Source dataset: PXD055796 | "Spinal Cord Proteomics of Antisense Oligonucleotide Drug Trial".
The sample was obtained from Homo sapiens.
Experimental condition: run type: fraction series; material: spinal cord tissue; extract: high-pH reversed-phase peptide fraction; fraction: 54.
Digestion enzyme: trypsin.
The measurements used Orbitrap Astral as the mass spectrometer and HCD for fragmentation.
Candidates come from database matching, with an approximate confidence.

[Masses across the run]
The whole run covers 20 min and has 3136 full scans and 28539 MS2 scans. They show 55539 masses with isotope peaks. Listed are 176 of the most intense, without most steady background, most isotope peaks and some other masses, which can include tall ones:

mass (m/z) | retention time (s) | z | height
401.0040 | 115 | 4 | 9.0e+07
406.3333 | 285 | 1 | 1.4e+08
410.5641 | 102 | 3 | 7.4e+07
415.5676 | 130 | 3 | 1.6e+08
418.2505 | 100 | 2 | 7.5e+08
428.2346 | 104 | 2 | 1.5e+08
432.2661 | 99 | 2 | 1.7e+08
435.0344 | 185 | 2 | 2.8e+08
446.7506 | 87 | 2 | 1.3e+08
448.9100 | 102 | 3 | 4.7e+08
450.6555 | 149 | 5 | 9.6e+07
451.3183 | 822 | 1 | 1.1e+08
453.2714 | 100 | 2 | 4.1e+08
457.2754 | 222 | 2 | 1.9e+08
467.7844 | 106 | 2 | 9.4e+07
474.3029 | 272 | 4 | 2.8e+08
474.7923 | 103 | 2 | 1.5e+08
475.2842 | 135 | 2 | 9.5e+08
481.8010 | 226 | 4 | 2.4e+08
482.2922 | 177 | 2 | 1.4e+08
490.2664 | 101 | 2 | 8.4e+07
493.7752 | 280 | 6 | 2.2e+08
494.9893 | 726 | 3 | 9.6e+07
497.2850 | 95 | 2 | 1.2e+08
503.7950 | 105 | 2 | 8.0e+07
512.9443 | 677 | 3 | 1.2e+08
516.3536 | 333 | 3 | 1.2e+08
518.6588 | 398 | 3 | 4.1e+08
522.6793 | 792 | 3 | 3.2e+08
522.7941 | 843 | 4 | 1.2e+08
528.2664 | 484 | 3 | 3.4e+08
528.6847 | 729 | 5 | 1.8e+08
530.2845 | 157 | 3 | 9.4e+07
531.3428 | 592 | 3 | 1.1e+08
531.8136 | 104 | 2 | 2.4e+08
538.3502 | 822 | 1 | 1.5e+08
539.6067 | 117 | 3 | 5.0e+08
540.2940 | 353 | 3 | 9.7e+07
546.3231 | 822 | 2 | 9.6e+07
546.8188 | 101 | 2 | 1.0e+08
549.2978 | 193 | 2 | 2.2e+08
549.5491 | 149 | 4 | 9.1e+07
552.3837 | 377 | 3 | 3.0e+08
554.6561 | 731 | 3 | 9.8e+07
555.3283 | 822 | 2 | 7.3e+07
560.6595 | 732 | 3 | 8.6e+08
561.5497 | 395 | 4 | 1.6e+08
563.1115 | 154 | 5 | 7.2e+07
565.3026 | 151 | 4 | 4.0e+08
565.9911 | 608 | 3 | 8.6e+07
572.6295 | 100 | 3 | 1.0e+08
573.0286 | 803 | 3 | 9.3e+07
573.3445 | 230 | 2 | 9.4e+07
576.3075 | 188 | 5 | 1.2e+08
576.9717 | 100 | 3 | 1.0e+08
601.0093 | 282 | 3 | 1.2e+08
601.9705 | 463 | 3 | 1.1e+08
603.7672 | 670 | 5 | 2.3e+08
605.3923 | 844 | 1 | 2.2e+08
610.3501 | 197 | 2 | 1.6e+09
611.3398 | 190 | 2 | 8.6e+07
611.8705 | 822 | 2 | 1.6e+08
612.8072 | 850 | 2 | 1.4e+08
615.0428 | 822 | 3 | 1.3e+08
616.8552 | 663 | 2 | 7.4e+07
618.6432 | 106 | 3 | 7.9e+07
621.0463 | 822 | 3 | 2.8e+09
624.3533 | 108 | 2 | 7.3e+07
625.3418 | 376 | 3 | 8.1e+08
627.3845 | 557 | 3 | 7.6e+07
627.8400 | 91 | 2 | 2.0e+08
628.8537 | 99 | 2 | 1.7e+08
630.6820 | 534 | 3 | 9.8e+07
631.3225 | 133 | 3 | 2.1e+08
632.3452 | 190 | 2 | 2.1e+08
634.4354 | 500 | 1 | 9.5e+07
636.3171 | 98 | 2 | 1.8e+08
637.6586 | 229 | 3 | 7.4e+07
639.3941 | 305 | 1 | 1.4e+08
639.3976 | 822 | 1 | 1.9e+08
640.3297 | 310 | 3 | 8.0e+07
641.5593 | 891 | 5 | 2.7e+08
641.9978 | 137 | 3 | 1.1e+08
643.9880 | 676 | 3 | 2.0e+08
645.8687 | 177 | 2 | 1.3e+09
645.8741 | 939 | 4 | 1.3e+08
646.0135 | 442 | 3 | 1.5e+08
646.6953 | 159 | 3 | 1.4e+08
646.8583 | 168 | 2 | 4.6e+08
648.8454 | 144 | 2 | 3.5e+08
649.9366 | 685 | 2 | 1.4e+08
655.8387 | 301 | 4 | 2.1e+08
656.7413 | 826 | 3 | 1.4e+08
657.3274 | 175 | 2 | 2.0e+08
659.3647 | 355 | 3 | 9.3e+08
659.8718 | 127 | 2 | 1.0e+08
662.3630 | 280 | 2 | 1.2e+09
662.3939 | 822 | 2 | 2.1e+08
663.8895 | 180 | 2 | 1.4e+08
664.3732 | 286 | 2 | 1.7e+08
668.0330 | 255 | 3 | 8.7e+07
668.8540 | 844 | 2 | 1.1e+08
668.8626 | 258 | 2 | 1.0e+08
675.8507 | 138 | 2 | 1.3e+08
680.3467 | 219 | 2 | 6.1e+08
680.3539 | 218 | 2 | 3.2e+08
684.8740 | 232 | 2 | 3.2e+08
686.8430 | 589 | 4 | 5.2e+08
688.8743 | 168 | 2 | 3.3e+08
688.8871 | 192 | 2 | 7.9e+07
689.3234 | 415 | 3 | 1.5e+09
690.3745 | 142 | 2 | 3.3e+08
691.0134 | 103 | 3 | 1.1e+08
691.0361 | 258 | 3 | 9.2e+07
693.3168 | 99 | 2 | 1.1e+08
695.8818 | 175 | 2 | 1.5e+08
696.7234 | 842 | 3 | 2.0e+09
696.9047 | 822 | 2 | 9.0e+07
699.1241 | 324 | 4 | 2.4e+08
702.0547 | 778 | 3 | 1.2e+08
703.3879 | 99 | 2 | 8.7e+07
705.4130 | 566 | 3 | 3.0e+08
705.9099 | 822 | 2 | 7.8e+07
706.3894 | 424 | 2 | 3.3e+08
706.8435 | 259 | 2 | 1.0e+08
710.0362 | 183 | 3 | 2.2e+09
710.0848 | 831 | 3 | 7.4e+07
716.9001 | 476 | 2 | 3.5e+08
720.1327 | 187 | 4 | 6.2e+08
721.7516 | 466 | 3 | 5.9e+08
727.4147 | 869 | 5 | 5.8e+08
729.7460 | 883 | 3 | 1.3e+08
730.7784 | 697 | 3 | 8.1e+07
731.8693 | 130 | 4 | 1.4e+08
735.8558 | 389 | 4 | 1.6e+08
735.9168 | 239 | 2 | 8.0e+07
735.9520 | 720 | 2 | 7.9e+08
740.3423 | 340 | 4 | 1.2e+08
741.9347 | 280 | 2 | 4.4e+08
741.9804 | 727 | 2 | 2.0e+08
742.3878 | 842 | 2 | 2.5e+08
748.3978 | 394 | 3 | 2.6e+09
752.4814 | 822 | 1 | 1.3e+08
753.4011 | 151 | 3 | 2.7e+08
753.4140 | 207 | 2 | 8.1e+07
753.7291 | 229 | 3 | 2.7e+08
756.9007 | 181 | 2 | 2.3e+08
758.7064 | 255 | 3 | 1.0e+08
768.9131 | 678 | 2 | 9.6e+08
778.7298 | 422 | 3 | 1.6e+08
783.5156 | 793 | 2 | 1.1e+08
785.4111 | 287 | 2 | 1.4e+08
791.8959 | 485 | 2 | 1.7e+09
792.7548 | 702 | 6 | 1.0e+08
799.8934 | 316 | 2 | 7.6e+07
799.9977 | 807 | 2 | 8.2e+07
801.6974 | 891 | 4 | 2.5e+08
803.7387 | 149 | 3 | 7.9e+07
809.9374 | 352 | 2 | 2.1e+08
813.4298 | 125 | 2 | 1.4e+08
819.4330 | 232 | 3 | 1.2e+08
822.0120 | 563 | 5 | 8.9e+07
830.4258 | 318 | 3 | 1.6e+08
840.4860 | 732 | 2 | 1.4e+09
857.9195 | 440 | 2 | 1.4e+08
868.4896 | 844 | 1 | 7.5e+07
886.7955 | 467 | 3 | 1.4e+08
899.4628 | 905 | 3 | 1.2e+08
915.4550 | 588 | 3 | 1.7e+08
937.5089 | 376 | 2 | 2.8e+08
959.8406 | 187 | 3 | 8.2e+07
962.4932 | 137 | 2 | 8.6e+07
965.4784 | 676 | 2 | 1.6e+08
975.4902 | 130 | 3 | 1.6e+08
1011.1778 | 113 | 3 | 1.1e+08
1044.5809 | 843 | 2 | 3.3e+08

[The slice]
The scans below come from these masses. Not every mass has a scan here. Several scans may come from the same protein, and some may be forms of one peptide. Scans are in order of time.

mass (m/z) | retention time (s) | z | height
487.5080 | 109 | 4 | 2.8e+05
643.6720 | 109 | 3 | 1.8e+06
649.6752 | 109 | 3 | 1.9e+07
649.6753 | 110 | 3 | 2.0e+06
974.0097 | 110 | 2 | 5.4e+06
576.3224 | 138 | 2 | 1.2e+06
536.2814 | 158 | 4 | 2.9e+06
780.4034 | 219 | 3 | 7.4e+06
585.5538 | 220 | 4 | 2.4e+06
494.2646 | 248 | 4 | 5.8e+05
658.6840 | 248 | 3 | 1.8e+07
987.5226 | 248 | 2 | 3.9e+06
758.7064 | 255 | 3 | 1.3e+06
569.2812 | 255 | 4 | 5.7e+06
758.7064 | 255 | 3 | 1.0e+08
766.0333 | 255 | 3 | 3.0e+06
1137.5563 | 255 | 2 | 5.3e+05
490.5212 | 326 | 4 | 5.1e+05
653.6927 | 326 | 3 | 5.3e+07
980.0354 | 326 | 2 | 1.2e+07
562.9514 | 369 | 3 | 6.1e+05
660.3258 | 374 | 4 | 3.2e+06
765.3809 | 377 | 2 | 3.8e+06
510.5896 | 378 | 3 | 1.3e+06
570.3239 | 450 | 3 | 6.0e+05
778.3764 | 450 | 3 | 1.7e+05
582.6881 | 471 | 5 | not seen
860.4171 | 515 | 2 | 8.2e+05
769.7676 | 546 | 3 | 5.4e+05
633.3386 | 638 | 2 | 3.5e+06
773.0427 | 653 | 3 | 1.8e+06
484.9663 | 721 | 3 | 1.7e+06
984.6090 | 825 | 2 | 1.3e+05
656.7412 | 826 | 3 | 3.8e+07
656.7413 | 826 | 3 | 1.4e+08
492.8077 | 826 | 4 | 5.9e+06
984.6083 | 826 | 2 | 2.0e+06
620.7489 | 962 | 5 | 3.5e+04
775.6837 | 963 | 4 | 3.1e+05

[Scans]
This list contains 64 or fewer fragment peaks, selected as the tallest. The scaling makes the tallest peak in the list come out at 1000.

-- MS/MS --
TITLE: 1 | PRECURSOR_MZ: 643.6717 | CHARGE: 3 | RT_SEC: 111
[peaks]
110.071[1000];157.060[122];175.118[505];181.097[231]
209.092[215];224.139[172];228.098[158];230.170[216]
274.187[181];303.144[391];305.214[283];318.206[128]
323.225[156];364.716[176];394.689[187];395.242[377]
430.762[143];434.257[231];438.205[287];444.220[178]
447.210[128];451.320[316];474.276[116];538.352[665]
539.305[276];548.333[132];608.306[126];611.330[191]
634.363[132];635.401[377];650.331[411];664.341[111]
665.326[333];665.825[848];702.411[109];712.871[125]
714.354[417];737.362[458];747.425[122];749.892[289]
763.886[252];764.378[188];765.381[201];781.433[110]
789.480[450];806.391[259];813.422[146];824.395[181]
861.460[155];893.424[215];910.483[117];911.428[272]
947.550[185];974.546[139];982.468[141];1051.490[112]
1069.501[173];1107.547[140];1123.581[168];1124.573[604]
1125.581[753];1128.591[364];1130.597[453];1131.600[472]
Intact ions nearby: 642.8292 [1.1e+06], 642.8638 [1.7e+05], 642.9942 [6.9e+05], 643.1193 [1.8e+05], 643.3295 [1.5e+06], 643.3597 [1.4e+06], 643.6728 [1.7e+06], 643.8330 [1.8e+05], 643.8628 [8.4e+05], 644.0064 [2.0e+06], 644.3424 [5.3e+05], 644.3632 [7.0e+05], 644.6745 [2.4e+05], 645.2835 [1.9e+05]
Likeliest peptide: [TMTpro]-ETDSSSASAAT[Dehydrated]PSK[TMTpro]
Confidence in the match: 0.85
Other candidates: something else - 0.15
Protein: Ubiquitin carboxyl-terminal hydrolase 14 (USP14, P54578)
Fragment assignments: 451.320 is y1, 538.352 is y2, 635.401 is y3, 318.206 is y3++, 789.480 is y5, 395.242 is y5++, 430.762 is y6++, 947.550 is y7, 474.276 is y7++, 434.257 is b1, 650.331 is b3, 737.362 is b4, 824.395 is b5, 911.428 is b6, 982.468 is b7, 1069.501 is b8, 806.391 is b5-H2O, 893.424 is b6-H2O, 1051.490 is b8-H2O, 305.214 is intact tag

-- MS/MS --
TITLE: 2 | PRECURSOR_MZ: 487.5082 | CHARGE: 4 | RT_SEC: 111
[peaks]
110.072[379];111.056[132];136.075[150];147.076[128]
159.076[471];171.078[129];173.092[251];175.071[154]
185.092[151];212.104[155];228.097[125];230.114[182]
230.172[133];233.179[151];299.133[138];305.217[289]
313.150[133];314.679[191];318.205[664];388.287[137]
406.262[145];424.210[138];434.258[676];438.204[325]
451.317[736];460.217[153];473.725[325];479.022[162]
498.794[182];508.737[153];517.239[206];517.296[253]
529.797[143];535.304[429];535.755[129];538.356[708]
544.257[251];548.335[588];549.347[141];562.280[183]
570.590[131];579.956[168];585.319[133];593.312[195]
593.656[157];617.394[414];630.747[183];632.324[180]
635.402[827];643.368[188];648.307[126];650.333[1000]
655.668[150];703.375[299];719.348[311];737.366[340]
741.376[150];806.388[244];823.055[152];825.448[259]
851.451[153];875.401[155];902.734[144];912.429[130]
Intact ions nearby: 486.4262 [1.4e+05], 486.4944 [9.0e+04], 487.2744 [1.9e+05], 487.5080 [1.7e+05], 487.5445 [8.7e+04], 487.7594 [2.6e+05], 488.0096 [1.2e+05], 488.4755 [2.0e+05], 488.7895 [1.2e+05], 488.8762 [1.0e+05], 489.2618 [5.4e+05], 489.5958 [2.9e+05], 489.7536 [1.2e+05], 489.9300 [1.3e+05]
Against scan 1, this peptide measures about 18.01 Da heavier. The peaks in common include that scan's b1, b3, b4, y1, y2, y3 and y3++.
Likeliest peptide: [TMTpro]-ETDSSSASAATPSK[TMTpro]
Confidence in the match: 0.99
Protein: Ubiquitin carboxyl-terminal hydrolase 14 (USP14, P54578)
Fragment assignments: 451.317 is y1, 538.356 is y2, 635.402 is y3, 318.205 is y3++, 434.258 is b1, 535.304 is b2, 650.333 is b3, 737.366 is b4, 617.394 is y3-H2O, 517.296 is b2-H2O, 632.324 is b3-H2O, 719.348 is b4-H2O, 806.388 is b5-H2O, 406.262 is a1, 147.076 is int. SS-CO, 159.076 is int. SA, 173.092 is int. AT, 175.071 is int. SS, 185.092 is int. PS, 212.104 is int. ASA-H2O, 230.114 is int. ASA

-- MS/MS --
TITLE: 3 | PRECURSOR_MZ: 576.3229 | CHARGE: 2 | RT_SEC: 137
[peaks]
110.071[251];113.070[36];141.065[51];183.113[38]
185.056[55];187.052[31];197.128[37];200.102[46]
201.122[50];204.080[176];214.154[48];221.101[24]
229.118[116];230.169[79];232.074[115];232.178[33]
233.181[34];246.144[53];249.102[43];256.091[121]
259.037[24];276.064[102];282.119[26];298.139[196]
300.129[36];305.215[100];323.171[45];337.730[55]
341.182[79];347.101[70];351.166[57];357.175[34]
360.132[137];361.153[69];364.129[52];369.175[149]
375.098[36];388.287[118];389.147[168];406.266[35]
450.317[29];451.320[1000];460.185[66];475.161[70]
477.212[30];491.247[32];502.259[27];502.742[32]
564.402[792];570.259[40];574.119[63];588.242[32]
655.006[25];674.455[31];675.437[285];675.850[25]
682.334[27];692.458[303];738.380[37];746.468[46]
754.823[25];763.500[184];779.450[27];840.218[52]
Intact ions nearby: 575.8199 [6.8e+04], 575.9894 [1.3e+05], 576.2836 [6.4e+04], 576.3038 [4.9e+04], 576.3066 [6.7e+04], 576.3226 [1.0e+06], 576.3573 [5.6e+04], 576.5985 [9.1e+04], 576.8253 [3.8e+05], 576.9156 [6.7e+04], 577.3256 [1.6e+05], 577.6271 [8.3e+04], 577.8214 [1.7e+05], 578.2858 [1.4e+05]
Likeliest peptide: LDC[Carbamidomethyl]AQLK[TMTpro]
Confidence in the match: 0.95
Protein: 2',3'-cyclic-nucleotide 3'-phosphodiesterase (CNP, P09543)
Fragment assignments: 451.320 is y1, 564.402 is y2, 692.458 is y3, 763.500 is y4, 229.118 is b2, 389.147 is b3, 460.185 is b4, 588.242 is b5, 674.455 is y3-H2O, 675.437 is y3-NH3, 746.468 is y4-NH3, 201.122 is a2, 361.153 is a3, 200.102 is int. AQ, 204.080 is int. C[Carbamidomethyl]A-CO, 232.074 is int. C[Carbamidomethyl]A, 276.064 is int. DC[Carbamidomethyl], 347.101 is int. DC[Carbamidomethyl]A, 360.132 is int. C[Carbamidomethyl]AQ, 475.161 is int. DC[Carbamidomethyl]AQ, 305.215 is intact tag

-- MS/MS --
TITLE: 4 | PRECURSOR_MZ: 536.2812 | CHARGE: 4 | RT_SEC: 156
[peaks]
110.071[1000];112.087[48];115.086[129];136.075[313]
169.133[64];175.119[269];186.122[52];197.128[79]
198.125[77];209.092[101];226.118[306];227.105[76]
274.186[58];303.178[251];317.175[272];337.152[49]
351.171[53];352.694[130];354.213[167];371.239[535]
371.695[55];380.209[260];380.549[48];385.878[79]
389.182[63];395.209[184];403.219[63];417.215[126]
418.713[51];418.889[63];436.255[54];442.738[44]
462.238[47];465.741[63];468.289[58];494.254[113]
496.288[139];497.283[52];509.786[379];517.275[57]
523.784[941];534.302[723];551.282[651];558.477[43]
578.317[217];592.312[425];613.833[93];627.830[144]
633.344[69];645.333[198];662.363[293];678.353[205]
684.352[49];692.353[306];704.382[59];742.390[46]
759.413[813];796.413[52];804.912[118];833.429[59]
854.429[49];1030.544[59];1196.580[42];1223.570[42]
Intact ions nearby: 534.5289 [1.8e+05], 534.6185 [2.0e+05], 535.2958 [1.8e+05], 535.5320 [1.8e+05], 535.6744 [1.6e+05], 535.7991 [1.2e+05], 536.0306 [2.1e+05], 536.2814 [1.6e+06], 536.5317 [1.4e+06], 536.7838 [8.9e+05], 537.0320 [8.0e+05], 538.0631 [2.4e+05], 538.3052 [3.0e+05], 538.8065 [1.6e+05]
Likeliest peptide: [TMTpro]-MDERPIHAEPQYPVR
Confidence in the match: 0.99
Protein: Cadherin-2 (CDH2, P19022)
Fragment assignments: 175.119 is y1, 274.186 is y2, 371.239 is y3, 186.122 is y3++, 534.302 is y4, 662.363 is y5, 759.413 is y6, 380.209 is y6++, 796.413 is y13++, 436.255 is b1, 551.282 is b2, 418.713 is b4++, 523.784 is b6++, 592.312 is b7++, 395.209 is b7+++, 627.830 is b8++, 418.889 is b8+++, 692.353 is b9++, 494.254 is b10+++, 804.912 is b11++, 354.213 is y3-NH3, 517.275 is y4-NH3, 645.333 is y5-NH3, 742.390 is y6-NH3, 371.695 is y6-NH3++, 169.133 is int. PV-CO, 197.128 is int. PV, 198.125 is int. PQ-CO, 226.118 is int. PQ, 389.182 is int. PQY, 496.288 is int. ERPI, 110.071 is imm(H), 112.087 is imm(R-NH3), 136.075 is imm(Y)

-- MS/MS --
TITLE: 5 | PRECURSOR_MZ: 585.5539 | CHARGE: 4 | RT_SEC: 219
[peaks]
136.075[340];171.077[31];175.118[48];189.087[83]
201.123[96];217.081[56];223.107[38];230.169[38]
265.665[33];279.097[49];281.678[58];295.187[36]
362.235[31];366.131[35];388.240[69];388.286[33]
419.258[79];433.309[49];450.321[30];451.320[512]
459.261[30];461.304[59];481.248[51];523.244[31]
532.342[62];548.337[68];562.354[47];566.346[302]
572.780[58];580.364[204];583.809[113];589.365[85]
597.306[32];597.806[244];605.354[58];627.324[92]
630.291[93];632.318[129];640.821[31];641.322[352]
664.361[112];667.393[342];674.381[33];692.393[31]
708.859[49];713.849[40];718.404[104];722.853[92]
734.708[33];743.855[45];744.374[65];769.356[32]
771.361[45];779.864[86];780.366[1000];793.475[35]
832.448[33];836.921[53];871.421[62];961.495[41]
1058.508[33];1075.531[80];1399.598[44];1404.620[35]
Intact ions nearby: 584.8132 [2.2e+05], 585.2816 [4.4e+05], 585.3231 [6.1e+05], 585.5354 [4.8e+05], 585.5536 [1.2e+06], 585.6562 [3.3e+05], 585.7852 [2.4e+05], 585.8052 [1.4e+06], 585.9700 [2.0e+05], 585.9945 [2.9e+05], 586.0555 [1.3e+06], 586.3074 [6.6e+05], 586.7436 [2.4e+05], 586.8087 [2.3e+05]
Likeliest peptide: [TMTpro]-RTPEEGGYSYDISEK[TMTpro]
Confidence in the match: 0.99
Protein: Microtubule-associated protein 1B (MAP1B, P46821)
Fragment assignments: 451.320 is y1, 580.364 is y2, 667.393 is y3, 562.354 is b2, 597.806 is b8++, 641.322 is b9++, 722.853 is b10++, 780.366 is b11++, 433.309 is y1-H2O, 281.678 is y2-H2O++, 632.318 is b9-H2O++, 713.849 is b10-H2O++, 771.361 is b11-H2O++, 871.421 is b13-H2O++, 189.087 is int. SE-CO, 201.123 is int. IS, 217.081 is int. SE, 279.097 is int. YD, 366.131 is int. SYD, 136.075 is imm(Y)

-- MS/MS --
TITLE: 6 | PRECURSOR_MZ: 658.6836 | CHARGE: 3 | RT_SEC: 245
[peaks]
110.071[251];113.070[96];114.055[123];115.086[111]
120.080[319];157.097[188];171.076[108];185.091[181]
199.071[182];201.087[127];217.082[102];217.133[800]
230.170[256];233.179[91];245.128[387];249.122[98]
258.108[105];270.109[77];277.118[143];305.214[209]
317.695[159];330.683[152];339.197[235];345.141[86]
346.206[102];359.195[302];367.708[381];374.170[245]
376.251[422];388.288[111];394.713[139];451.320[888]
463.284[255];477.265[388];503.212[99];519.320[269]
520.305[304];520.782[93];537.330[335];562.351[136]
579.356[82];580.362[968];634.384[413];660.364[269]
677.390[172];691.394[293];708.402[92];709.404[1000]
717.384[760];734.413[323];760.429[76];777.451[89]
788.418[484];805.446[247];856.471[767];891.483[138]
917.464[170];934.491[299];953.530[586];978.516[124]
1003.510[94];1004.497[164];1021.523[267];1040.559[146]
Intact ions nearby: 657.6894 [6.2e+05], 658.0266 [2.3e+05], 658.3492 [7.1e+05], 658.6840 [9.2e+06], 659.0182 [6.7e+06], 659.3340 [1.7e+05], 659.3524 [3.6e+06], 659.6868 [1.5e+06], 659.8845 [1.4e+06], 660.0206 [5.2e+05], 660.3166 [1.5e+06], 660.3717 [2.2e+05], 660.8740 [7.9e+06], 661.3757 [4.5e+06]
Likeliest peptide: [TMTpro]-ASGR[Deamidated]GAESPFEEK[TMTpro]
Confidence in the match: 0.90
Protein: Microtubule-associated protein 1B (MAP1B, P46821)
Fragment assignments: 451.320 is y1, 580.362 is y2, 709.404 is y3, 856.471 is y4, 953.530 is y5, 477.265 is y5++, 1040.559 is y6, 520.782 is y6++, 376.251 is b1, 463.284 is b2, 520.305 is b3, 677.390 is b4, 339.197 is b4++, 734.413 is b5, 367.708 is b5++, 805.446 is b6, 934.491 is b7, 1021.523 is b8, 562.351 is y2-H2O, 691.394 is y3-H2O, 660.364 is b4-NH3, 330.683 is b4-NH3++, 717.384 is b5-NH3, 359.195 is b5-NH3++, 788.418 is b6-NH3, 394.713 is b6-NH3++, 917.464 is b7-NH3, 1003.510 is b8-H2O, 1004.497 is b8-NH3, 777.451 is a6, 157.097 is int. SP-CO, 185.091 is int. SP, 199.071 is int. ES-H2O, 201.087 is int. AE, 217.082 is int. ES, 217.133 is int. PF-CO, 245.128 is int. PF, 249.122 is int. FE-CO, 258.108 is int. GAE, 277.118 is int. FE, 345.141 is int. GAES, 374.170 is int. PFE, 503.212 is int. PFEE, 120.080 is imm(F), 305.214 is intact tag

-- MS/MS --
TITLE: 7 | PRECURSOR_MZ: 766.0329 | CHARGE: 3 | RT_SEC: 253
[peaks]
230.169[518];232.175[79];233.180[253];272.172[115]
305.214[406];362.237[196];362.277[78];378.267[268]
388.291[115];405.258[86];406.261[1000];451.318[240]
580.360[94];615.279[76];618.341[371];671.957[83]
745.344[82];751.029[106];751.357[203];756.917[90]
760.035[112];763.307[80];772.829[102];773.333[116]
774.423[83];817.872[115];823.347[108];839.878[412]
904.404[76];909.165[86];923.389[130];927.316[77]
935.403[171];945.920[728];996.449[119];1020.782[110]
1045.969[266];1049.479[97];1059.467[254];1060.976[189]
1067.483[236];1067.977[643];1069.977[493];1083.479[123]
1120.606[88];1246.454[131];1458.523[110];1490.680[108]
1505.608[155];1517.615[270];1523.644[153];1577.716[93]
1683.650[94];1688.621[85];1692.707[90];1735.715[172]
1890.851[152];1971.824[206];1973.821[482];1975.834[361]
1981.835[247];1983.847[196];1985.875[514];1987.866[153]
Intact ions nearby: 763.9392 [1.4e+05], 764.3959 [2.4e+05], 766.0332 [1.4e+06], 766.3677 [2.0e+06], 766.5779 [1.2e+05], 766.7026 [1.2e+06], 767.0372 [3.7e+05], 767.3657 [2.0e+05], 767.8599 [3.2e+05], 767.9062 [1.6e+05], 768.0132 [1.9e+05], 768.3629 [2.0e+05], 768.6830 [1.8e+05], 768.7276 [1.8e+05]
Likeliest peptide: [TMTpro]-TPDTSTYC[Carbamidomethyl]YETAEK[TMTpro] with a sodium ion in place of a proton (+21.982 Da); the site is not settled
Confidence in the match: 0.30
Other candidates: something else - 0.70
Protein: Microtubule-associated protein 1B (MAP1B, P46821), if the peptide is right
Fragment assignments: 451.318 is y1, 580.360 is y2, 1490.680 is y9, 1577.716 is y10, 839.878 is y11++, 1890.851 is y13, 945.920 is y13++, 406.261 is b1, 618.341 is b3, 378.267 is a1, 760.035 is p-H2O+++, 305.214 is intact tag

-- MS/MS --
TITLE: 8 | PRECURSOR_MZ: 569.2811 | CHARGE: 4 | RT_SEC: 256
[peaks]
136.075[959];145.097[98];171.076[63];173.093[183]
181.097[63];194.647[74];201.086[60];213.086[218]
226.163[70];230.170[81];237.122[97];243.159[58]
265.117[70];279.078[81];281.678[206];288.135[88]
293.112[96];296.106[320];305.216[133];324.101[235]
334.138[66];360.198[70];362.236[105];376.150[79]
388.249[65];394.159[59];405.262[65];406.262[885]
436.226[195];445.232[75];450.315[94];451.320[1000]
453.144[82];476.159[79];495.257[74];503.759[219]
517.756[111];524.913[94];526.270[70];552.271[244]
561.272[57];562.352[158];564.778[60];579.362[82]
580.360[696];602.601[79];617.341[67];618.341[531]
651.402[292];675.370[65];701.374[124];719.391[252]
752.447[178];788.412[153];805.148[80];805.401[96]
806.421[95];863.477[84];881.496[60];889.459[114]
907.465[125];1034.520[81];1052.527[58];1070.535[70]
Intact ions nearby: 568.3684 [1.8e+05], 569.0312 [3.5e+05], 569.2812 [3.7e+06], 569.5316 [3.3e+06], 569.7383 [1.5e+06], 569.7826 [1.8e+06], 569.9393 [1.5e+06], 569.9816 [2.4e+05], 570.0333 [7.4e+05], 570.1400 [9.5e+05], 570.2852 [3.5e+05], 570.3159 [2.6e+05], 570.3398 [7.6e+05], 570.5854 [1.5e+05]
Likeliest peptide: [TMTpro]-TPDTSTYC[Carbamidomethyl]YETAEK[TMTpro]
Confidence in the match: 0.99
Protein: Microtubule-associated protein 1B (MAP1B, P46821)
Fragment assignments: 451.320 is y1, 226.163 is y1++, 580.360 is y2, 651.402 is y3, 752.447 is y4, 881.496 is y5, 406.262 is b1, 618.341 is b3, 719.391 is b4, 806.421 is b5, 907.465 is b6, 1070.535 is b7, 562.352 is y2-H2O, 281.678 is y2-H2O++, 863.477 is y5-H2O, 701.374 is b4-H2O, 788.412 is b5-H2O, 889.459 is b6-H2O, 1052.527 is b7-H2O, 564.778 is p-H2O++++, 145.097 is int. TA-CO, 173.093 is int. TA, 201.086 is int. AE, 213.086 is int. PD, 237.122 is int. TY-CO, 265.117 is int. TY, 293.112 is int. YE, 296.106 is int. YC[Carbamidomethyl]-CO, 324.101 is int. YC[Carbamidomethyl], 376.150 is int. YET-H2O, 394.159 is int. YET, 453.144 is int. C[Carbamidomethyl]YE, 136.075 is imm(Y), 305.216 is intact tag

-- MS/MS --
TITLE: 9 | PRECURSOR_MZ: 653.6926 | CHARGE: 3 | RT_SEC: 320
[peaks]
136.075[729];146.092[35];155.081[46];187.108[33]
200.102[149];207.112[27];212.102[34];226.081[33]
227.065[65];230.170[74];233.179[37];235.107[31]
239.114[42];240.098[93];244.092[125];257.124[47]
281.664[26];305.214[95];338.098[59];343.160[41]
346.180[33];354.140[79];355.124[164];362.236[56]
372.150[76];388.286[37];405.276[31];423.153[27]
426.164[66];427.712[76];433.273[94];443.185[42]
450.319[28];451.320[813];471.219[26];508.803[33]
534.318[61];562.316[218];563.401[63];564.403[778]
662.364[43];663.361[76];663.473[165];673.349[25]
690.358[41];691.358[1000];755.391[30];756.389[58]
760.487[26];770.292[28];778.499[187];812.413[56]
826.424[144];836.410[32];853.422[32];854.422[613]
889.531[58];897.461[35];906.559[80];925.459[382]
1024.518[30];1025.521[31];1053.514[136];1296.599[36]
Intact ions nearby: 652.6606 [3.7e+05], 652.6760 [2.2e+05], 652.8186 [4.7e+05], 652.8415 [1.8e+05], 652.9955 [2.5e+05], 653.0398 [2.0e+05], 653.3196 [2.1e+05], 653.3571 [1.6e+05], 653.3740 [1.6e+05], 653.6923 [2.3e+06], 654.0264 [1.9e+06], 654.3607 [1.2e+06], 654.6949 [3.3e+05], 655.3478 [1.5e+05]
Likeliest peptide: [TMTpro]-GAEEYAQQDVLK[TMTpro]
Confidence in the match: 0.99
Protein: 2',3'-cyclic-nucleotide 3'-phosphodiesterase (CNP, P09543)
Fragment assignments: 451.320 is y1, 564.403 is y2, 663.473 is y3, 778.499 is y4, 906.559 is y5, 362.236 is b1, 433.273 is b2, 562.316 is b3, 691.358 is b4, 854.422 is b5, 925.459 is b6, 1053.514 is b7, 1296.599 is b9, 760.487 is y4-H2O, 889.531 is y5-NH3, 508.803 is y6-H2O++, 755.391 is y10-NH3++, 673.349 is b4-H2O, 836.410 is b5-H2O, 405.276 is a2, 534.318 is a3, 663.361 is a4, 826.424 is a5, 897.461 is a6, 1025.521 is a7, 200.102 is int. AQ, 207.112 is int. YA-CO, 235.107 is int. YA, 244.092 is int. QD, 257.124 is int. QQ, 343.160 is int. QDV, 372.150 is int. QQD, 443.185 is int. AQQD, 471.219 is int. QQDV, 136.075 is imm(Y), 305.214 is intact tag

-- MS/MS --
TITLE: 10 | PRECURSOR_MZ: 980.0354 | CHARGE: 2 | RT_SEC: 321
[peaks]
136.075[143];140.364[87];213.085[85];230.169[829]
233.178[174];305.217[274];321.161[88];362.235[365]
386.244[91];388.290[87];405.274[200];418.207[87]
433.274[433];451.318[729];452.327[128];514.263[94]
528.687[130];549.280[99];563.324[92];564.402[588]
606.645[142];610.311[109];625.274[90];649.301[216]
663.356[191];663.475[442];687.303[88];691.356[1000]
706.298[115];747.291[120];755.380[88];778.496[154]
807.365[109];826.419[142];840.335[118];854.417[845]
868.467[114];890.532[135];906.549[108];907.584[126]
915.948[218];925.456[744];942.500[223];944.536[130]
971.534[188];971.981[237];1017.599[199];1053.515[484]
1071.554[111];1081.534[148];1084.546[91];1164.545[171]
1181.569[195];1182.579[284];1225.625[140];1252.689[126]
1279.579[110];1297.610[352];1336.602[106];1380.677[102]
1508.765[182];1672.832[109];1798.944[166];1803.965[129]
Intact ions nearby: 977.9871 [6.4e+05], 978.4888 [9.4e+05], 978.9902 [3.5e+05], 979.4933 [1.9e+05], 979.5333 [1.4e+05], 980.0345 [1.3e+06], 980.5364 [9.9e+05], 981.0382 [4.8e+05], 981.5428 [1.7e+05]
The same neutral mass as scan 9, at another charge and at about the same time. Recurring here: that scan's b5, b6, b7, y1, y2, y3, y4 and y5.
Likeliest peptide: [TMTpro]-GAEEYAQQDVLK[TMTpro]
Confidence in the match: 0.99
Protein: 2',3'-cyclic-nucleotide 3'-phosphodiesterase (CNP, P09543)
Fragment assignments: 451.318 is y1, 564.402 is y2, 663.475 is y3, 778.496 is y4, 906.549 is y5, 362.235 is b1, 433.274 is b2, 691.356 is b4, 854.417 is b5, 925.456 is b6, 1053.515 is b7, 1181.569 is b8, 1164.545 is b8-NH3, 1279.579 is b9-NH3, 405.274 is a2, 826.419 is a5, 136.075 is imm(Y), 1182.579 is b8 M+1

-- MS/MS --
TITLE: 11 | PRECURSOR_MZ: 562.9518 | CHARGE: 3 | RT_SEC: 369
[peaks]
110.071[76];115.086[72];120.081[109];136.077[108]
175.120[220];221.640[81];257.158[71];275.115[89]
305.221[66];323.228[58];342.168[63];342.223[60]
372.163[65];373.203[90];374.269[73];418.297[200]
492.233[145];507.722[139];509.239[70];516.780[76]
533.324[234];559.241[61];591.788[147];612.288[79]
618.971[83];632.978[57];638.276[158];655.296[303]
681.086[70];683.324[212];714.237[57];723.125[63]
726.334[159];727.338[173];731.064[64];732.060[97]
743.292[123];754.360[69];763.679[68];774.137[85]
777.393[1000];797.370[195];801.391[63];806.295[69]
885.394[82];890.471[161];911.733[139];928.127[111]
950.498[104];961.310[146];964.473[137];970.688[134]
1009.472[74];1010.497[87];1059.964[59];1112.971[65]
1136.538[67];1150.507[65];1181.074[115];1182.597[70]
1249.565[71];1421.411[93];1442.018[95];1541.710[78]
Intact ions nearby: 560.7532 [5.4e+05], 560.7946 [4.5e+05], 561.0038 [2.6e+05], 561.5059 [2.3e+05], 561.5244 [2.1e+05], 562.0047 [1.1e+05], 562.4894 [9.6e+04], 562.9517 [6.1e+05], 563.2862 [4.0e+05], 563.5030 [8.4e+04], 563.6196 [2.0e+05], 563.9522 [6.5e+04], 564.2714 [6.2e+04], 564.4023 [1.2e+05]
Likeliest peptide: [TMTpro]-LDEDLAAYC[Carbamidomethyl]R[Deamidated]R
Confidence in the match: 0.90
Protein: 2',3'-cyclic-nucleotide 3'-phosphodiesterase (CNP, P09543)
Fragment assignments: 175.120 is y1, 492.233 is y3, 655.296 is y4, 726.334 is y5, 797.370 is y6, 418.297 is b1, 533.324 is b2, 777.393 is b4, 890.471 is b5, 638.276 is y4-NH3, 136.077 is imm(Y)

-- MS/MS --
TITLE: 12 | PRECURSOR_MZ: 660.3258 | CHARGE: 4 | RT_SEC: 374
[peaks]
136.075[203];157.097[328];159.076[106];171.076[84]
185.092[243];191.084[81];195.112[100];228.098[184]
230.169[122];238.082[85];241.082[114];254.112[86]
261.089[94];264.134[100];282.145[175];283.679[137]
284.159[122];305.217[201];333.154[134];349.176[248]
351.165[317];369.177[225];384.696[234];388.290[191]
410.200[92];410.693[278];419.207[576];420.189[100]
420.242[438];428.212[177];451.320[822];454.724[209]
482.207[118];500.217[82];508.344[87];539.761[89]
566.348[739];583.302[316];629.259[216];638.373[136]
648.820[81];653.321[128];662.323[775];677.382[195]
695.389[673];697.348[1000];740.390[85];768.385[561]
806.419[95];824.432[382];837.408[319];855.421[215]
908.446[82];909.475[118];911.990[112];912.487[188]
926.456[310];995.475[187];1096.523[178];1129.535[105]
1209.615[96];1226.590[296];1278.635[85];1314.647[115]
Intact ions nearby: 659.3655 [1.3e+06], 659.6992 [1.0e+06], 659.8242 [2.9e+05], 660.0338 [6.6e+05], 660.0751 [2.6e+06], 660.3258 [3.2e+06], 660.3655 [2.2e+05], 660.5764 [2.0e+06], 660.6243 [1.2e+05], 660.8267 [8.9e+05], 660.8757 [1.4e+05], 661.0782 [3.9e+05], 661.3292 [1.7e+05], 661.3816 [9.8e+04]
Likeliest peptide: [TMTpro]-DYNASASTISPPSSMEEDK[TMTpro] isolated at M+1
Confidence in the match: 0.99
Protein: Microtubule-associated protein 1B (MAP1B, P46821)
Fragment assignments: 451.320 is y1, 566.348 is y2, 283.679 is y2++, 695.389 is y3, 824.432 is y4, 1129.535 is y7, 1226.590 is y8, 662.323 is y9++, 420.242 is b1, 583.302 is b2, 697.348 is b3, 768.385 is b4, 855.421 is b5, 926.456 is b6, 1314.647 is b10, 677.382 is y3-H2O, 806.419 is y4-H2O, 653.321 is y9-H2O++, 837.408 is b5-H2O, 908.446 is b6-H2O, 995.475 is b7-H2O, 1096.523 is b8-H2O, 1209.615 is b9-H2O, 740.390 is a4, 157.097 is int. SP-CO, 159.076 is int. AS, 185.092 is int. SP, 195.112 is int. PP, 261.089 is int. ME, 264.134 is int. SPP-H2O, 282.145 is int. SPP, 369.177 is int. SPPS, 500.217 is int. PPSSM, 629.259 is int. PPSSME, 136.075 is imm(Y), 305.217 is intact tag

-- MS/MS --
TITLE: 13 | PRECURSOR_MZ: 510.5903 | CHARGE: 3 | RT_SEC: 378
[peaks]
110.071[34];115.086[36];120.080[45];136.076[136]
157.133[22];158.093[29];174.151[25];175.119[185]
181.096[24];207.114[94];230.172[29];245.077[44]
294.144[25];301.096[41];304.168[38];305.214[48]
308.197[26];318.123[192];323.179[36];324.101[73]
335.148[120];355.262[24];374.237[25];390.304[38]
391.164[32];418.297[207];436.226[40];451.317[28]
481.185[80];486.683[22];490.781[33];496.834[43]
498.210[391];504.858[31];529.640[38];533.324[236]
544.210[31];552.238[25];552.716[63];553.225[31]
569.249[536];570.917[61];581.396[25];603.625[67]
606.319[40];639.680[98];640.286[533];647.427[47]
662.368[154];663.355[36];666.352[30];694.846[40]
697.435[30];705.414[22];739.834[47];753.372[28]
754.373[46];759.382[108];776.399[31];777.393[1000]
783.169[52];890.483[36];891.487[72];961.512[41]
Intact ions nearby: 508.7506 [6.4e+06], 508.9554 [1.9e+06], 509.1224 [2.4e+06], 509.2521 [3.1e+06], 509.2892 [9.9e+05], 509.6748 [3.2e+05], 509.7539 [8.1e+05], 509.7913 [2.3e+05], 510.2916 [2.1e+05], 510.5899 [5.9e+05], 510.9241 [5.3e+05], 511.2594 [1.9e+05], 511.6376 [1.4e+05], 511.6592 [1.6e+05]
Relative to scan 11, this peptide measures about 157.08 Da lighter. Recurring here: that scan's b1, b2, b4, b5 and y1. Shifted by that mass: that scan's y3 to 335.148 (y2 here), y4 to 498.210 (y3 here), y5 to 569.249 (y4 here), y6 to 640.286 (y5 here).
Likeliest peptide: [TMTpro]-LDEDLAAYC[Carbamidomethyl]R
Confidence in the match: 0.99
Protein: 2',3'-cyclic-nucleotide 3'-phosphodiesterase (CNP, P09543)
Fragment assignments: 175.119 is y1, 335.148 is y2, 498.210 is y3, 569.249 is y4, 640.286 is y5, 753.372 is y6, 418.297 is b1, 533.324 is b2, 662.368 is b3, 777.393 is b4, 890.483 is b5, 961.512 is b6, 158.093 is y1-NH3, 318.123 is y2-NH3, 481.185 is y3-NH3, 759.382 is b4-H2O, 390.304 is a1, 245.077 is int. DE, 324.101 is int. YC[Carbamidomethyl], 136.076 is imm(Y), 305.214 is intact tag

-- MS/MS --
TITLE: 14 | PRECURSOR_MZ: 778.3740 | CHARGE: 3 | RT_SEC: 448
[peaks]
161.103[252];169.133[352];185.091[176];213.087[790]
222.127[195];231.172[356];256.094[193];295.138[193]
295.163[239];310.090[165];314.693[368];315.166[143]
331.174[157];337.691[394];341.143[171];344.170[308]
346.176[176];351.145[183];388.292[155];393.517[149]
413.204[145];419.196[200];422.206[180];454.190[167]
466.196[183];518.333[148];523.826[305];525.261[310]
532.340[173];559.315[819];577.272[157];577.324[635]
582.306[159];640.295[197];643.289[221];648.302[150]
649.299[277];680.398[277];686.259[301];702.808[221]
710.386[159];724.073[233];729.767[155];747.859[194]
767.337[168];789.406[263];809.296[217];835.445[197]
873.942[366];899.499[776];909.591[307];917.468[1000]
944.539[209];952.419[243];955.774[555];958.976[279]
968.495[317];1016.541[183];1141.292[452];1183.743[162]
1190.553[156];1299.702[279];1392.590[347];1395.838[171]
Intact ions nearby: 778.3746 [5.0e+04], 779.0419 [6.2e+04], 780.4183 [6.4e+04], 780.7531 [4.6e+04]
Likeliest peptide: [TMTpro]-QGSPDQVSPVSEM[Oxidation]TSTSLY
Confidence in the match: 0.55
Other candidates: [TMTpro]-QGSPDQVSP[Oxidation]VSEMTSTSLY - 0.10; something else - 0.35
Same sequence; the site is what is uncertain.
Protein: Microtubule-associated protein 1B (MAP1B, P46821), if the peptide is right
Fragment assignments for the leading candidate: 295.163 is y2, 577.324 is b3, 789.406 is b5, 917.468 is b6, 1016.541 is b7, 1299.702 is b10, 559.315 is b3-H2O

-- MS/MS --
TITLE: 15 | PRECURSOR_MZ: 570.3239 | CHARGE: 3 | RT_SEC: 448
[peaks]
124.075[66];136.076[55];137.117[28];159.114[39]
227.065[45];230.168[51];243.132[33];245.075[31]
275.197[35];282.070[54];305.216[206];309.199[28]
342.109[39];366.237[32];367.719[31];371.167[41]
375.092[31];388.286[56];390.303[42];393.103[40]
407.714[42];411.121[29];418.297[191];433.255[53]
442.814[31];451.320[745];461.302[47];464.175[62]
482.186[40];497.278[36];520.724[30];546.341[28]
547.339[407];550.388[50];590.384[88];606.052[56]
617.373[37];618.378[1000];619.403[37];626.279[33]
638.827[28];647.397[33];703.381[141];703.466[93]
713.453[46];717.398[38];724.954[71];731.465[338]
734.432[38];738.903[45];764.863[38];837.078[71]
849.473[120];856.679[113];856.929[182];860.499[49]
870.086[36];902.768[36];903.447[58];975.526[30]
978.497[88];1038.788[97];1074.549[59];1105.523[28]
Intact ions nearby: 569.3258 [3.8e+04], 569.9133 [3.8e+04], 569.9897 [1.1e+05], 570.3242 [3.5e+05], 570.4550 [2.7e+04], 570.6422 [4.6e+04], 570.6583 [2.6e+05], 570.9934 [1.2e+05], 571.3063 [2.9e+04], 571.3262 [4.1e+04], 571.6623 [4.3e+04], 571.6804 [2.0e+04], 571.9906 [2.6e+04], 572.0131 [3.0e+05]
Likeliest peptide: [TMTpro]-LEAIEDDS[Dehydrated]VK[TMTpro]
Confidence in the match: 0.70
Other candidates: [TMTpro]-LEAIEDD[Dehydrated]SVK[TMTpro] - 0.20
Same sequence; the site is what is uncertain.
Protein: Ubiquitin carboxyl-terminal hydrolase 14 (USP14, P54578)
Fragment assignments for the leading candidate: 451.320 is y1, 550.388 is y2, 619.403 is y3, 734.432 is y4, 367.719 is y4++, 849.473 is y5, 978.497 is y6, 418.297 is b1, 547.339 is b2, 618.378 is b3, 731.465 is b4, 860.499 is b5, 975.526 is b6, 717.398 is y4-NH3, 1074.549 is y7-NH3, 713.453 is b4-H2O, 390.303 is a1, 590.384 is a3, 703.466 is a4, 227.065 is int. ED-H2O, 243.132 is int. IE, 245.075 is int. ED, 305.216 is intact tag

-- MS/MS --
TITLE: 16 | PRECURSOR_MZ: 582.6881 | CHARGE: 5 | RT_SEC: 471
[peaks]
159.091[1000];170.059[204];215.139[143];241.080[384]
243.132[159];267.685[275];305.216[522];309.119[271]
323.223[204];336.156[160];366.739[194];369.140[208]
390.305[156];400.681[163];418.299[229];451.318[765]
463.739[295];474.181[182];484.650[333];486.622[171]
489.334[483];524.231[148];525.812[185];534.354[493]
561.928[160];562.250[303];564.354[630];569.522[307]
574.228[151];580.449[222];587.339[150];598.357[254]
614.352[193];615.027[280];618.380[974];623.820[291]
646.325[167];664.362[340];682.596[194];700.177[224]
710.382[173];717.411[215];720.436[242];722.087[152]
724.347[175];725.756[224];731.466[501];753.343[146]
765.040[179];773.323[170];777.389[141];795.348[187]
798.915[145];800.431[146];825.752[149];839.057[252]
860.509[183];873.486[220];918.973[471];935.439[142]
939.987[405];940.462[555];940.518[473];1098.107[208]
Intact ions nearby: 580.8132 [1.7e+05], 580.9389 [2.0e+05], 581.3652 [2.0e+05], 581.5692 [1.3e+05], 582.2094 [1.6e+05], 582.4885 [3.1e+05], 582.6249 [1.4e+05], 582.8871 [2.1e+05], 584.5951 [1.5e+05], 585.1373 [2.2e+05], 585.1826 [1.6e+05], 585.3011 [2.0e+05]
Likeliest peptide: [TMTpro]-IAELEEEQSQGSTTNSDWM[Oxidation]K[TMTpro] isolated at M+2
Confidence in the match: 0.80
Other candidates: something else - 0.20
Protein: Microtubule-associated protein 1B (MAP1B, P46821), if the peptide is right
Fragment assignments: 451.318 is y1, 598.357 is y2, 418.299 is b1, 489.334 is b2, 618.380 is b3, 731.466 is b4, 860.509 is b5, 534.354 is y2-CH4SO, 720.436 is y3-CH4SO, 390.305 is a1, 474.181 is int. EEQS, 159.091 is imm(W), 305.216 is intact tag

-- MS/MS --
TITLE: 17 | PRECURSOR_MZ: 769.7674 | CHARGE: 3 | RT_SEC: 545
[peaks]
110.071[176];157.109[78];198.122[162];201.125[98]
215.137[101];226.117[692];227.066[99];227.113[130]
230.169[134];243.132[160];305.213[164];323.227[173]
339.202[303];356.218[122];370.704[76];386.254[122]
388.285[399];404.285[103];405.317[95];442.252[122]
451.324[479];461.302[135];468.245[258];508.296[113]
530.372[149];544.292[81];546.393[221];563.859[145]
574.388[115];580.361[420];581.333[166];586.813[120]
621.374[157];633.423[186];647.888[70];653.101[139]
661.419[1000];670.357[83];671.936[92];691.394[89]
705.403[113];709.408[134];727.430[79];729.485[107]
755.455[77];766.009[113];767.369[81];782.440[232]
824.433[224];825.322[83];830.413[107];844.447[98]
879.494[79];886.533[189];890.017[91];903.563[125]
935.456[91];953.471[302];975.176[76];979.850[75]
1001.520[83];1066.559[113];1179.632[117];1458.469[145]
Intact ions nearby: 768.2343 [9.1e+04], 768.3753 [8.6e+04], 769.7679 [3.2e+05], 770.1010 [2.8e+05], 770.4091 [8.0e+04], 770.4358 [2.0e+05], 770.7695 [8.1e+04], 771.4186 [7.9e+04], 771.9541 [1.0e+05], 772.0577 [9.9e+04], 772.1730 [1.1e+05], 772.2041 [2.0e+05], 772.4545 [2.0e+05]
Likeliest peptide: DIK[TMTpro]PQLELIEDEEK[TMTpro]
Confidence in the match: 0.99
Protein: Microtubule-associated protein 1B (MAP1B, P46821)
Fragment assignments: 451.324 is y1, 580.361 is y2, 709.408 is y3, 824.433 is y4, 953.471 is y5, 1066.559 is y6, 1179.632 is y7, 661.419 is b3, 886.533 is b5, 621.374 is b8++, 691.394 is y3-H2O, 935.456 is y5-H2O, 201.125 is a2, 633.423 is a3, 339.202 is int. PQL, 356.218 is int. LEL, 468.245 is int. PQLE, 581.333 is int. PQLEL, 305.213 is intact tag

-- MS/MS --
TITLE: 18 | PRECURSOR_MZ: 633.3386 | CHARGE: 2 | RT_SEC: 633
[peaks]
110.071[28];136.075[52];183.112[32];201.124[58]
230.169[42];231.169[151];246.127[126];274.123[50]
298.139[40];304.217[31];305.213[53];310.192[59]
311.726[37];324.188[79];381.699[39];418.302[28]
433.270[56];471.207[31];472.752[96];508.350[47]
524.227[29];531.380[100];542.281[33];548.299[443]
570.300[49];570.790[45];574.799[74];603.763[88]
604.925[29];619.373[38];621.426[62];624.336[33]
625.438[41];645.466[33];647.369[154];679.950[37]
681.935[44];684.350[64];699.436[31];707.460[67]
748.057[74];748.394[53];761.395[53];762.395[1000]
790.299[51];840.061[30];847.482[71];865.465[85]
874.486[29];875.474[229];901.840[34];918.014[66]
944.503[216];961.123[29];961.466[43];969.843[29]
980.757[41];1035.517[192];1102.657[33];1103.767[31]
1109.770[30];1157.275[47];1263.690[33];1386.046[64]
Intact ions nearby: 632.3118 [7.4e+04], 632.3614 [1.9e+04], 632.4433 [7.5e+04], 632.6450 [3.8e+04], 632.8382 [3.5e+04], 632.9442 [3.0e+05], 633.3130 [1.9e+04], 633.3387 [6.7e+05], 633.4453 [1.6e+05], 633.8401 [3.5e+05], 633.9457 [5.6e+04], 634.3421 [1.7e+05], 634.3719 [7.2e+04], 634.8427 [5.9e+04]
Likeliest peptide: [TMTpro]-QDVDLC[Carbamidomethyl]LV
Confidence in the match: 0.98
Protein: Microtubule-associated protein 1B (MAP1B, P46821)
Fragment assignments: 231.169 is y2, 433.270 is b1, 548.299 is b2, 647.369 is b3, 762.395 is b4, 875.474 is b5, 1035.517 is b6, 619.373 is a3, 847.482 is a5, 624.336 is p-H2O++, 246.127 is int. LC[Carbamidomethyl]-CO, 274.123 is int. LC[Carbamidomethyl], 305.213 is intact tag

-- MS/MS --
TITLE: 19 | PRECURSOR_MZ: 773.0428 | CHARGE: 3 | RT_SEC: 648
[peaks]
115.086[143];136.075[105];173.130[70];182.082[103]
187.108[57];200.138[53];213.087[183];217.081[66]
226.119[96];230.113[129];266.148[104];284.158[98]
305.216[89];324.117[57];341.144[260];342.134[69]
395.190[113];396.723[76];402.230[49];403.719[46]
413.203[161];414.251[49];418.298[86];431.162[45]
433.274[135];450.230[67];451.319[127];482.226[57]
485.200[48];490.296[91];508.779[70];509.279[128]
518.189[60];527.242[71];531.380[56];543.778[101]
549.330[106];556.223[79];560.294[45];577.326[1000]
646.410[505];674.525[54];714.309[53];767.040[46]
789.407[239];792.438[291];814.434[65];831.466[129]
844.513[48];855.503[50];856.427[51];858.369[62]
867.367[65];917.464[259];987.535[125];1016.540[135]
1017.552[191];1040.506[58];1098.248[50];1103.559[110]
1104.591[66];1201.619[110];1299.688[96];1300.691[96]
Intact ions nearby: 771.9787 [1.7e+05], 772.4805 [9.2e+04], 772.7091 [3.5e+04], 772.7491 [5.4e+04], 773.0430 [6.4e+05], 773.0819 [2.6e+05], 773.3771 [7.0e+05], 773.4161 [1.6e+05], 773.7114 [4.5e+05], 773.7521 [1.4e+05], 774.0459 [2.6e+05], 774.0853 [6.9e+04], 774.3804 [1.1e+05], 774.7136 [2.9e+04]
Likeliest peptide: [TMTpro]-QGSPDQVSPVSEMTSTSLY
Confidence in the match: 0.99
Protein: Microtubule-associated protein 1B (MAP1B, P46821)
Fragment assignments: 182.082 is y1, 433.274 is b1, 490.296 is b2, 577.326 is b3, 789.407 is b5, 917.464 is b6, 1016.540 is b7, 1103.559 is b8, 1299.688 is b10, 549.330 is a3, 767.040 is p-H2O+++, 266.148 is int. VSP-H2O, 284.158 is int. VSP, 341.144 is int. PDQ, 413.203 is int. PVSE, 136.075 is imm(Y), 305.216 is intact tag, 1300.691 is b10 M+1

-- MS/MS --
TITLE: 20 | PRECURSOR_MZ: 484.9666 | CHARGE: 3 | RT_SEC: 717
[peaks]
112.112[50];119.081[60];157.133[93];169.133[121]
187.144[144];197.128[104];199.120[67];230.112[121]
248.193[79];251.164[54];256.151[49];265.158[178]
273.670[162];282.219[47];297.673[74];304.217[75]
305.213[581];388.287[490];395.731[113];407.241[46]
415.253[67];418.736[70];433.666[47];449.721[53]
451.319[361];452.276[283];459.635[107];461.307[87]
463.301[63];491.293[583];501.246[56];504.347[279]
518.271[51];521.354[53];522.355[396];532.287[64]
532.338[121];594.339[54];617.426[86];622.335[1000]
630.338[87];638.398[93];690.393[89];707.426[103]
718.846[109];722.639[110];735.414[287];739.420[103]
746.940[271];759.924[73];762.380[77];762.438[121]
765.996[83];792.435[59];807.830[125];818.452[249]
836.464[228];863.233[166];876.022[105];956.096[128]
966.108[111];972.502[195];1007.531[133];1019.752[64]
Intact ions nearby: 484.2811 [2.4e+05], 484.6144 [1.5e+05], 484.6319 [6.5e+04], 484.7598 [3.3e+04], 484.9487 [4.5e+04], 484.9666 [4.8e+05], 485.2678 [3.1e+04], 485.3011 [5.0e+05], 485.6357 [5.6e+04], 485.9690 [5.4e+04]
Likeliest peptide: unassigned

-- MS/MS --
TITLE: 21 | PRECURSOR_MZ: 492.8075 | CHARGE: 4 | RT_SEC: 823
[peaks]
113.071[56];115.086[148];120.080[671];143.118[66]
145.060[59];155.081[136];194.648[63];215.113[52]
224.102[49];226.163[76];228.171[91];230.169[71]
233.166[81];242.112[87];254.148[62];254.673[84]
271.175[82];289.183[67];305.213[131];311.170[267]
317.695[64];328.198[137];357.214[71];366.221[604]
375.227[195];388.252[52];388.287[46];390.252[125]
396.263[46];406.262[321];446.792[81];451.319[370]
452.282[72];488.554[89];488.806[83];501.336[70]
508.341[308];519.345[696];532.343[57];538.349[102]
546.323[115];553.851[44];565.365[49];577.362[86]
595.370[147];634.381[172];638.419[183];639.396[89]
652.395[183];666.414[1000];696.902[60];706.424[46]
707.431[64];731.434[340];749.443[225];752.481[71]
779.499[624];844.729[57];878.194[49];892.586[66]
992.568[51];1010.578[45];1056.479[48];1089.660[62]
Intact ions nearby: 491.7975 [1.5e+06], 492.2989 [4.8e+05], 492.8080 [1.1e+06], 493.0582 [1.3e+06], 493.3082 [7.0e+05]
Likeliest peptide: [TMTpro]-TLFILRGLPGSGK[TMTpro] isolated at M+1
Confidence in the match: 0.90
Protein: 2',3'-cyclic-nucleotide 3'-phosphodiesterase (CNP, P09543)
Fragment assignments: 451.319 is y1, 226.163 is y1++, 508.341 is y2, 254.673 is y2++, 595.370 is y3, 652.395 is y4, 749.443 is y5, 375.227 is y5++, 406.262 is b1, 519.345 is b2, 666.414 is b3, 779.499 is b4, 892.586 is b5, 577.362 is y3-H2O, 289.183 is y3-H2O++, 634.381 is y4-H2O, 317.695 is y4-H2O++, 731.434 is y5-H2O, 366.221 is y5-H2O++, 501.336 is b2-H2O, 638.419 is a3, 145.060 is int. GS, 155.081 is int. PG, 224.102 is int. PGS-H2O, 242.112 is int. PGS, 120.080 is imm(F), 305.213 is intact tag

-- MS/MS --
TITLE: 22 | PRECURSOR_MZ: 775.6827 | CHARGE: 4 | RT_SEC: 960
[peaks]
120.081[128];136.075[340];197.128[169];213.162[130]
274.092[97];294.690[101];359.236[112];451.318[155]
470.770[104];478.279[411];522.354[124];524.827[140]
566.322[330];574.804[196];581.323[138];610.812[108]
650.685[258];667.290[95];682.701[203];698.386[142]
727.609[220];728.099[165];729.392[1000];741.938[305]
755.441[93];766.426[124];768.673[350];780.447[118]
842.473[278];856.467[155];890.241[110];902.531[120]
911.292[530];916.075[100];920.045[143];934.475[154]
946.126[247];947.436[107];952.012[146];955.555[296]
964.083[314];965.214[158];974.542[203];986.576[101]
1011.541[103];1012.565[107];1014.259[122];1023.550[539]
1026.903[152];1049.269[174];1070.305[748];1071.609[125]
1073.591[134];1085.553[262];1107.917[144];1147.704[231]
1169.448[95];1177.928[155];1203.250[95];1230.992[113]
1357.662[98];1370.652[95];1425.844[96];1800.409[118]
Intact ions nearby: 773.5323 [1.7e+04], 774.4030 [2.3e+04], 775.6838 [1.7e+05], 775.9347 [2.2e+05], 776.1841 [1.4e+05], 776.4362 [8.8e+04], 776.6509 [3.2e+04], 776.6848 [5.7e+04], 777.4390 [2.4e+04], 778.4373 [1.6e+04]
Likeliest peptide: [TMTpro]-NFYIIVPPLTLNFVEHSISC[Carbamidomethyl]K[TMTpro]
Confidence in the match: 0.90
Protein: WASH complex subunit 4 (WASHC4, Q2M389)
Fragment assignments: 451.318 is y1, 698.386 is y3, 1023.550 is y15++, 682.701 is y15+++, 566.322 is b2, 729.392 is b3, 842.473 is b4, 955.555 is b5, 120.081 is imm(F), 136.075 is imm(Y)

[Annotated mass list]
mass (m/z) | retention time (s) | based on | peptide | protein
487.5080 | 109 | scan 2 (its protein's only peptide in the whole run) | [TMTpro]-ETDSSSASAATPSK[TMTpro] | USP14 (rests on one peptide)
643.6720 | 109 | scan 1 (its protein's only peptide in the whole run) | [TMTpro]-ETDSSSASAAT[Dehydrated]PSK[TMTpro] | USP14 (rests on one peptide)
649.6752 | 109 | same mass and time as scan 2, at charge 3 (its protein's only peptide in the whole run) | [TMTpro]-ETDSSSASAATPSK[TMTpro] | USP14 (rests on one peptide)
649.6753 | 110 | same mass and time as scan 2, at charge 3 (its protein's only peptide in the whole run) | [TMTpro]-ETDSSSASAATPSK[TMTpro] | USP14 (rests on one peptide)
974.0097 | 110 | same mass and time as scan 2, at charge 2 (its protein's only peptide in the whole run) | [TMTpro]-ETDSSSASAATPSK[TMTpro] | USP14 (rests on one peptide)
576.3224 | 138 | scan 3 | LDC[Carbamidomethyl]AQLK[TMTpro] | CNP
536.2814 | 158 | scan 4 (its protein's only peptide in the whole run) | [TMTpro]-MDERPIHAEPQYPVR | CDH2 (rests on one peptide)
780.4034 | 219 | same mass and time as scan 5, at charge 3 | [TMTpro]-RTPEEGGYSYDISEK[TMTpro] | MAP1B
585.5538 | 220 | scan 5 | [TMTpro]-RTPEEGGYSYDISEK[TMTpro] | MAP1B
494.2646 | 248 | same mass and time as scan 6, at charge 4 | [TMTpro]-ASGR[Deamidated]GAESPFEEK[TMTpro] | MAP1B
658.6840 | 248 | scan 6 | [TMTpro]-ASGR[Deamidated]GAESPFEEK[TMTpro] | MAP1B
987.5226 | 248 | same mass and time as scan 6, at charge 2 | [TMTpro]-ASGR[Deamidated]GAESPFEEK[TMTpro] | MAP1B
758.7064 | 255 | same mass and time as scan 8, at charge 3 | [TMTpro]-TPDTSTYC[Carbamidomethyl]YETAEK[TMTpro] | MAP1B
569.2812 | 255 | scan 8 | [TMTpro]-TPDTSTYC[Carbamidomethyl]YETAEK[TMTpro] | MAP1B
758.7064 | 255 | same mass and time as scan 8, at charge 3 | [TMTpro]-TPDTSTYC[Carbamidomethyl]YETAEK[TMTpro] | MAP1B
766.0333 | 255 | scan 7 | [TMTpro]-TPDTSTYC[Carbamidomethyl]YETAEK[TMTpro] with a sodium ion in place of a proton (+21.982 Da) (unlocalised) (only a guess) | MAP1B, if the peptide is right
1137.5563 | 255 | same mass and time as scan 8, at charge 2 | [TMTpro]-TPDTSTYC[Carbamidomethyl]YETAEK[TMTpro] | MAP1B
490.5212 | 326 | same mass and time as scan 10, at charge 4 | [TMTpro]-GAEEYAQQDVLK[TMTpro] | CNP
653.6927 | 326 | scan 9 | [TMTpro]-GAEEYAQQDVLK[TMTpro] | CNP
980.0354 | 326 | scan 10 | [TMTpro]-GAEEYAQQDVLK[TMTpro] | CNP
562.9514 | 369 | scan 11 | [TMTpro]-LDEDLAAYC[Carbamidomethyl]R[Deamidated]R | CNP
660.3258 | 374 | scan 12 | [TMTpro]-DYNASASTISPPSSMEEDK[TMTpro] isolated at M+1 | MAP1B
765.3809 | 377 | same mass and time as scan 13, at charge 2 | [TMTpro]-LDEDLAAYC[Carbamidomethyl]R | CNP
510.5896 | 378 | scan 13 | [TMTpro]-LDEDLAAYC[Carbamidomethyl]R | CNP
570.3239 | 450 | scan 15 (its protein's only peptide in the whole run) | [TMTpro]-LEAIEDDS[Dehydrated]VK[TMTpro] (site uncertain) | USP14 (rests on one peptide)
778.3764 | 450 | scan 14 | [TMTpro]-QGSPDQVSPVSEM[Oxidation]TSTSLY (uncertain) | MAP1B, if the peptide is right
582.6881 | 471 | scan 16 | [TMTpro]-IAELEEEQSQGSTTNSDWM[Oxidation]K[TMTpro] isolated at M+2 (uncertain) | MAP1B, if the peptide is right
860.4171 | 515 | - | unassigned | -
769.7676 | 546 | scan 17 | DIK[TMTpro]PQLELIEDEEK[TMTpro] | MAP1B
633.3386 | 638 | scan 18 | [TMTpro]-QDVDLC[Carbamidomethyl]LV | MAP1B
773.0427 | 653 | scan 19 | [TMTpro]-QGSPDQVSPVSEMTSTSLY | MAP1B
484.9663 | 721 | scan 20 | unassigned | -
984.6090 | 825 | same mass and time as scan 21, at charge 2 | [TMTpro]-TLFILRGLPGSGK[TMTpro] isolated at M+1 | CNP
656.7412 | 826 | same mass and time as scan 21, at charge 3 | [TMTpro]-TLFILRGLPGSGK[TMTpro] isolated at M+1 | CNP
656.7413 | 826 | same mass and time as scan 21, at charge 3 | [TMTpro]-TLFILRGLPGSGK[TMTpro] isolated at M+1 | CNP
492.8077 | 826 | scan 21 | [TMTpro]-TLFILRGLPGSGK[TMTpro] isolated at M+1 | CNP
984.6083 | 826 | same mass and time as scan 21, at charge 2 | [TMTpro]-TLFILRGLPGSGK[TMTpro] isolated at M+1 | CNP
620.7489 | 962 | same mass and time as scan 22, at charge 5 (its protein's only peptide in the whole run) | [TMTpro]-NFYIIVPPLTLNFVEHSISC[Carbamidomethyl]K[TMTpro] | WASHC4 (rests on one peptide)
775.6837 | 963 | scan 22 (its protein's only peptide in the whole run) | [TMTpro]-NFYIIVPPLTLNFVEHSISC[Carbamidomethyl]K[TMTpro] | WASHC4 (rests on one peptide)

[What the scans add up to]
- Scans 1, 2 and 15: 2 peptides of Ubiquitin carboxyl-terminal hydrolase 14 (USP14, P54578). These scans cover residues 215-238 of its 494 residues.
- Scans 3, 9, 10, 11, 13 and 21: 5 peptides of 2',3'-cyclic-nucleotide 3'-phosphodiesterase (CNP, P09543). These scans cover residues 51-63, 103-113, 156-162 and 264-275 of its 421 residues.
- Scans 5, 6, 8, 12, 17, 18 and 19: 7 peptides of Microtubule-associated protein 1B (MAP1B, P46821). These scans cover residues 853-866, 1199-1217, 1420-1432, 1436-1454, 1948-1962, 2034-2047 and 2078-2085 of its 2468 residues. Scans 7, 14 and 16 may belong here too.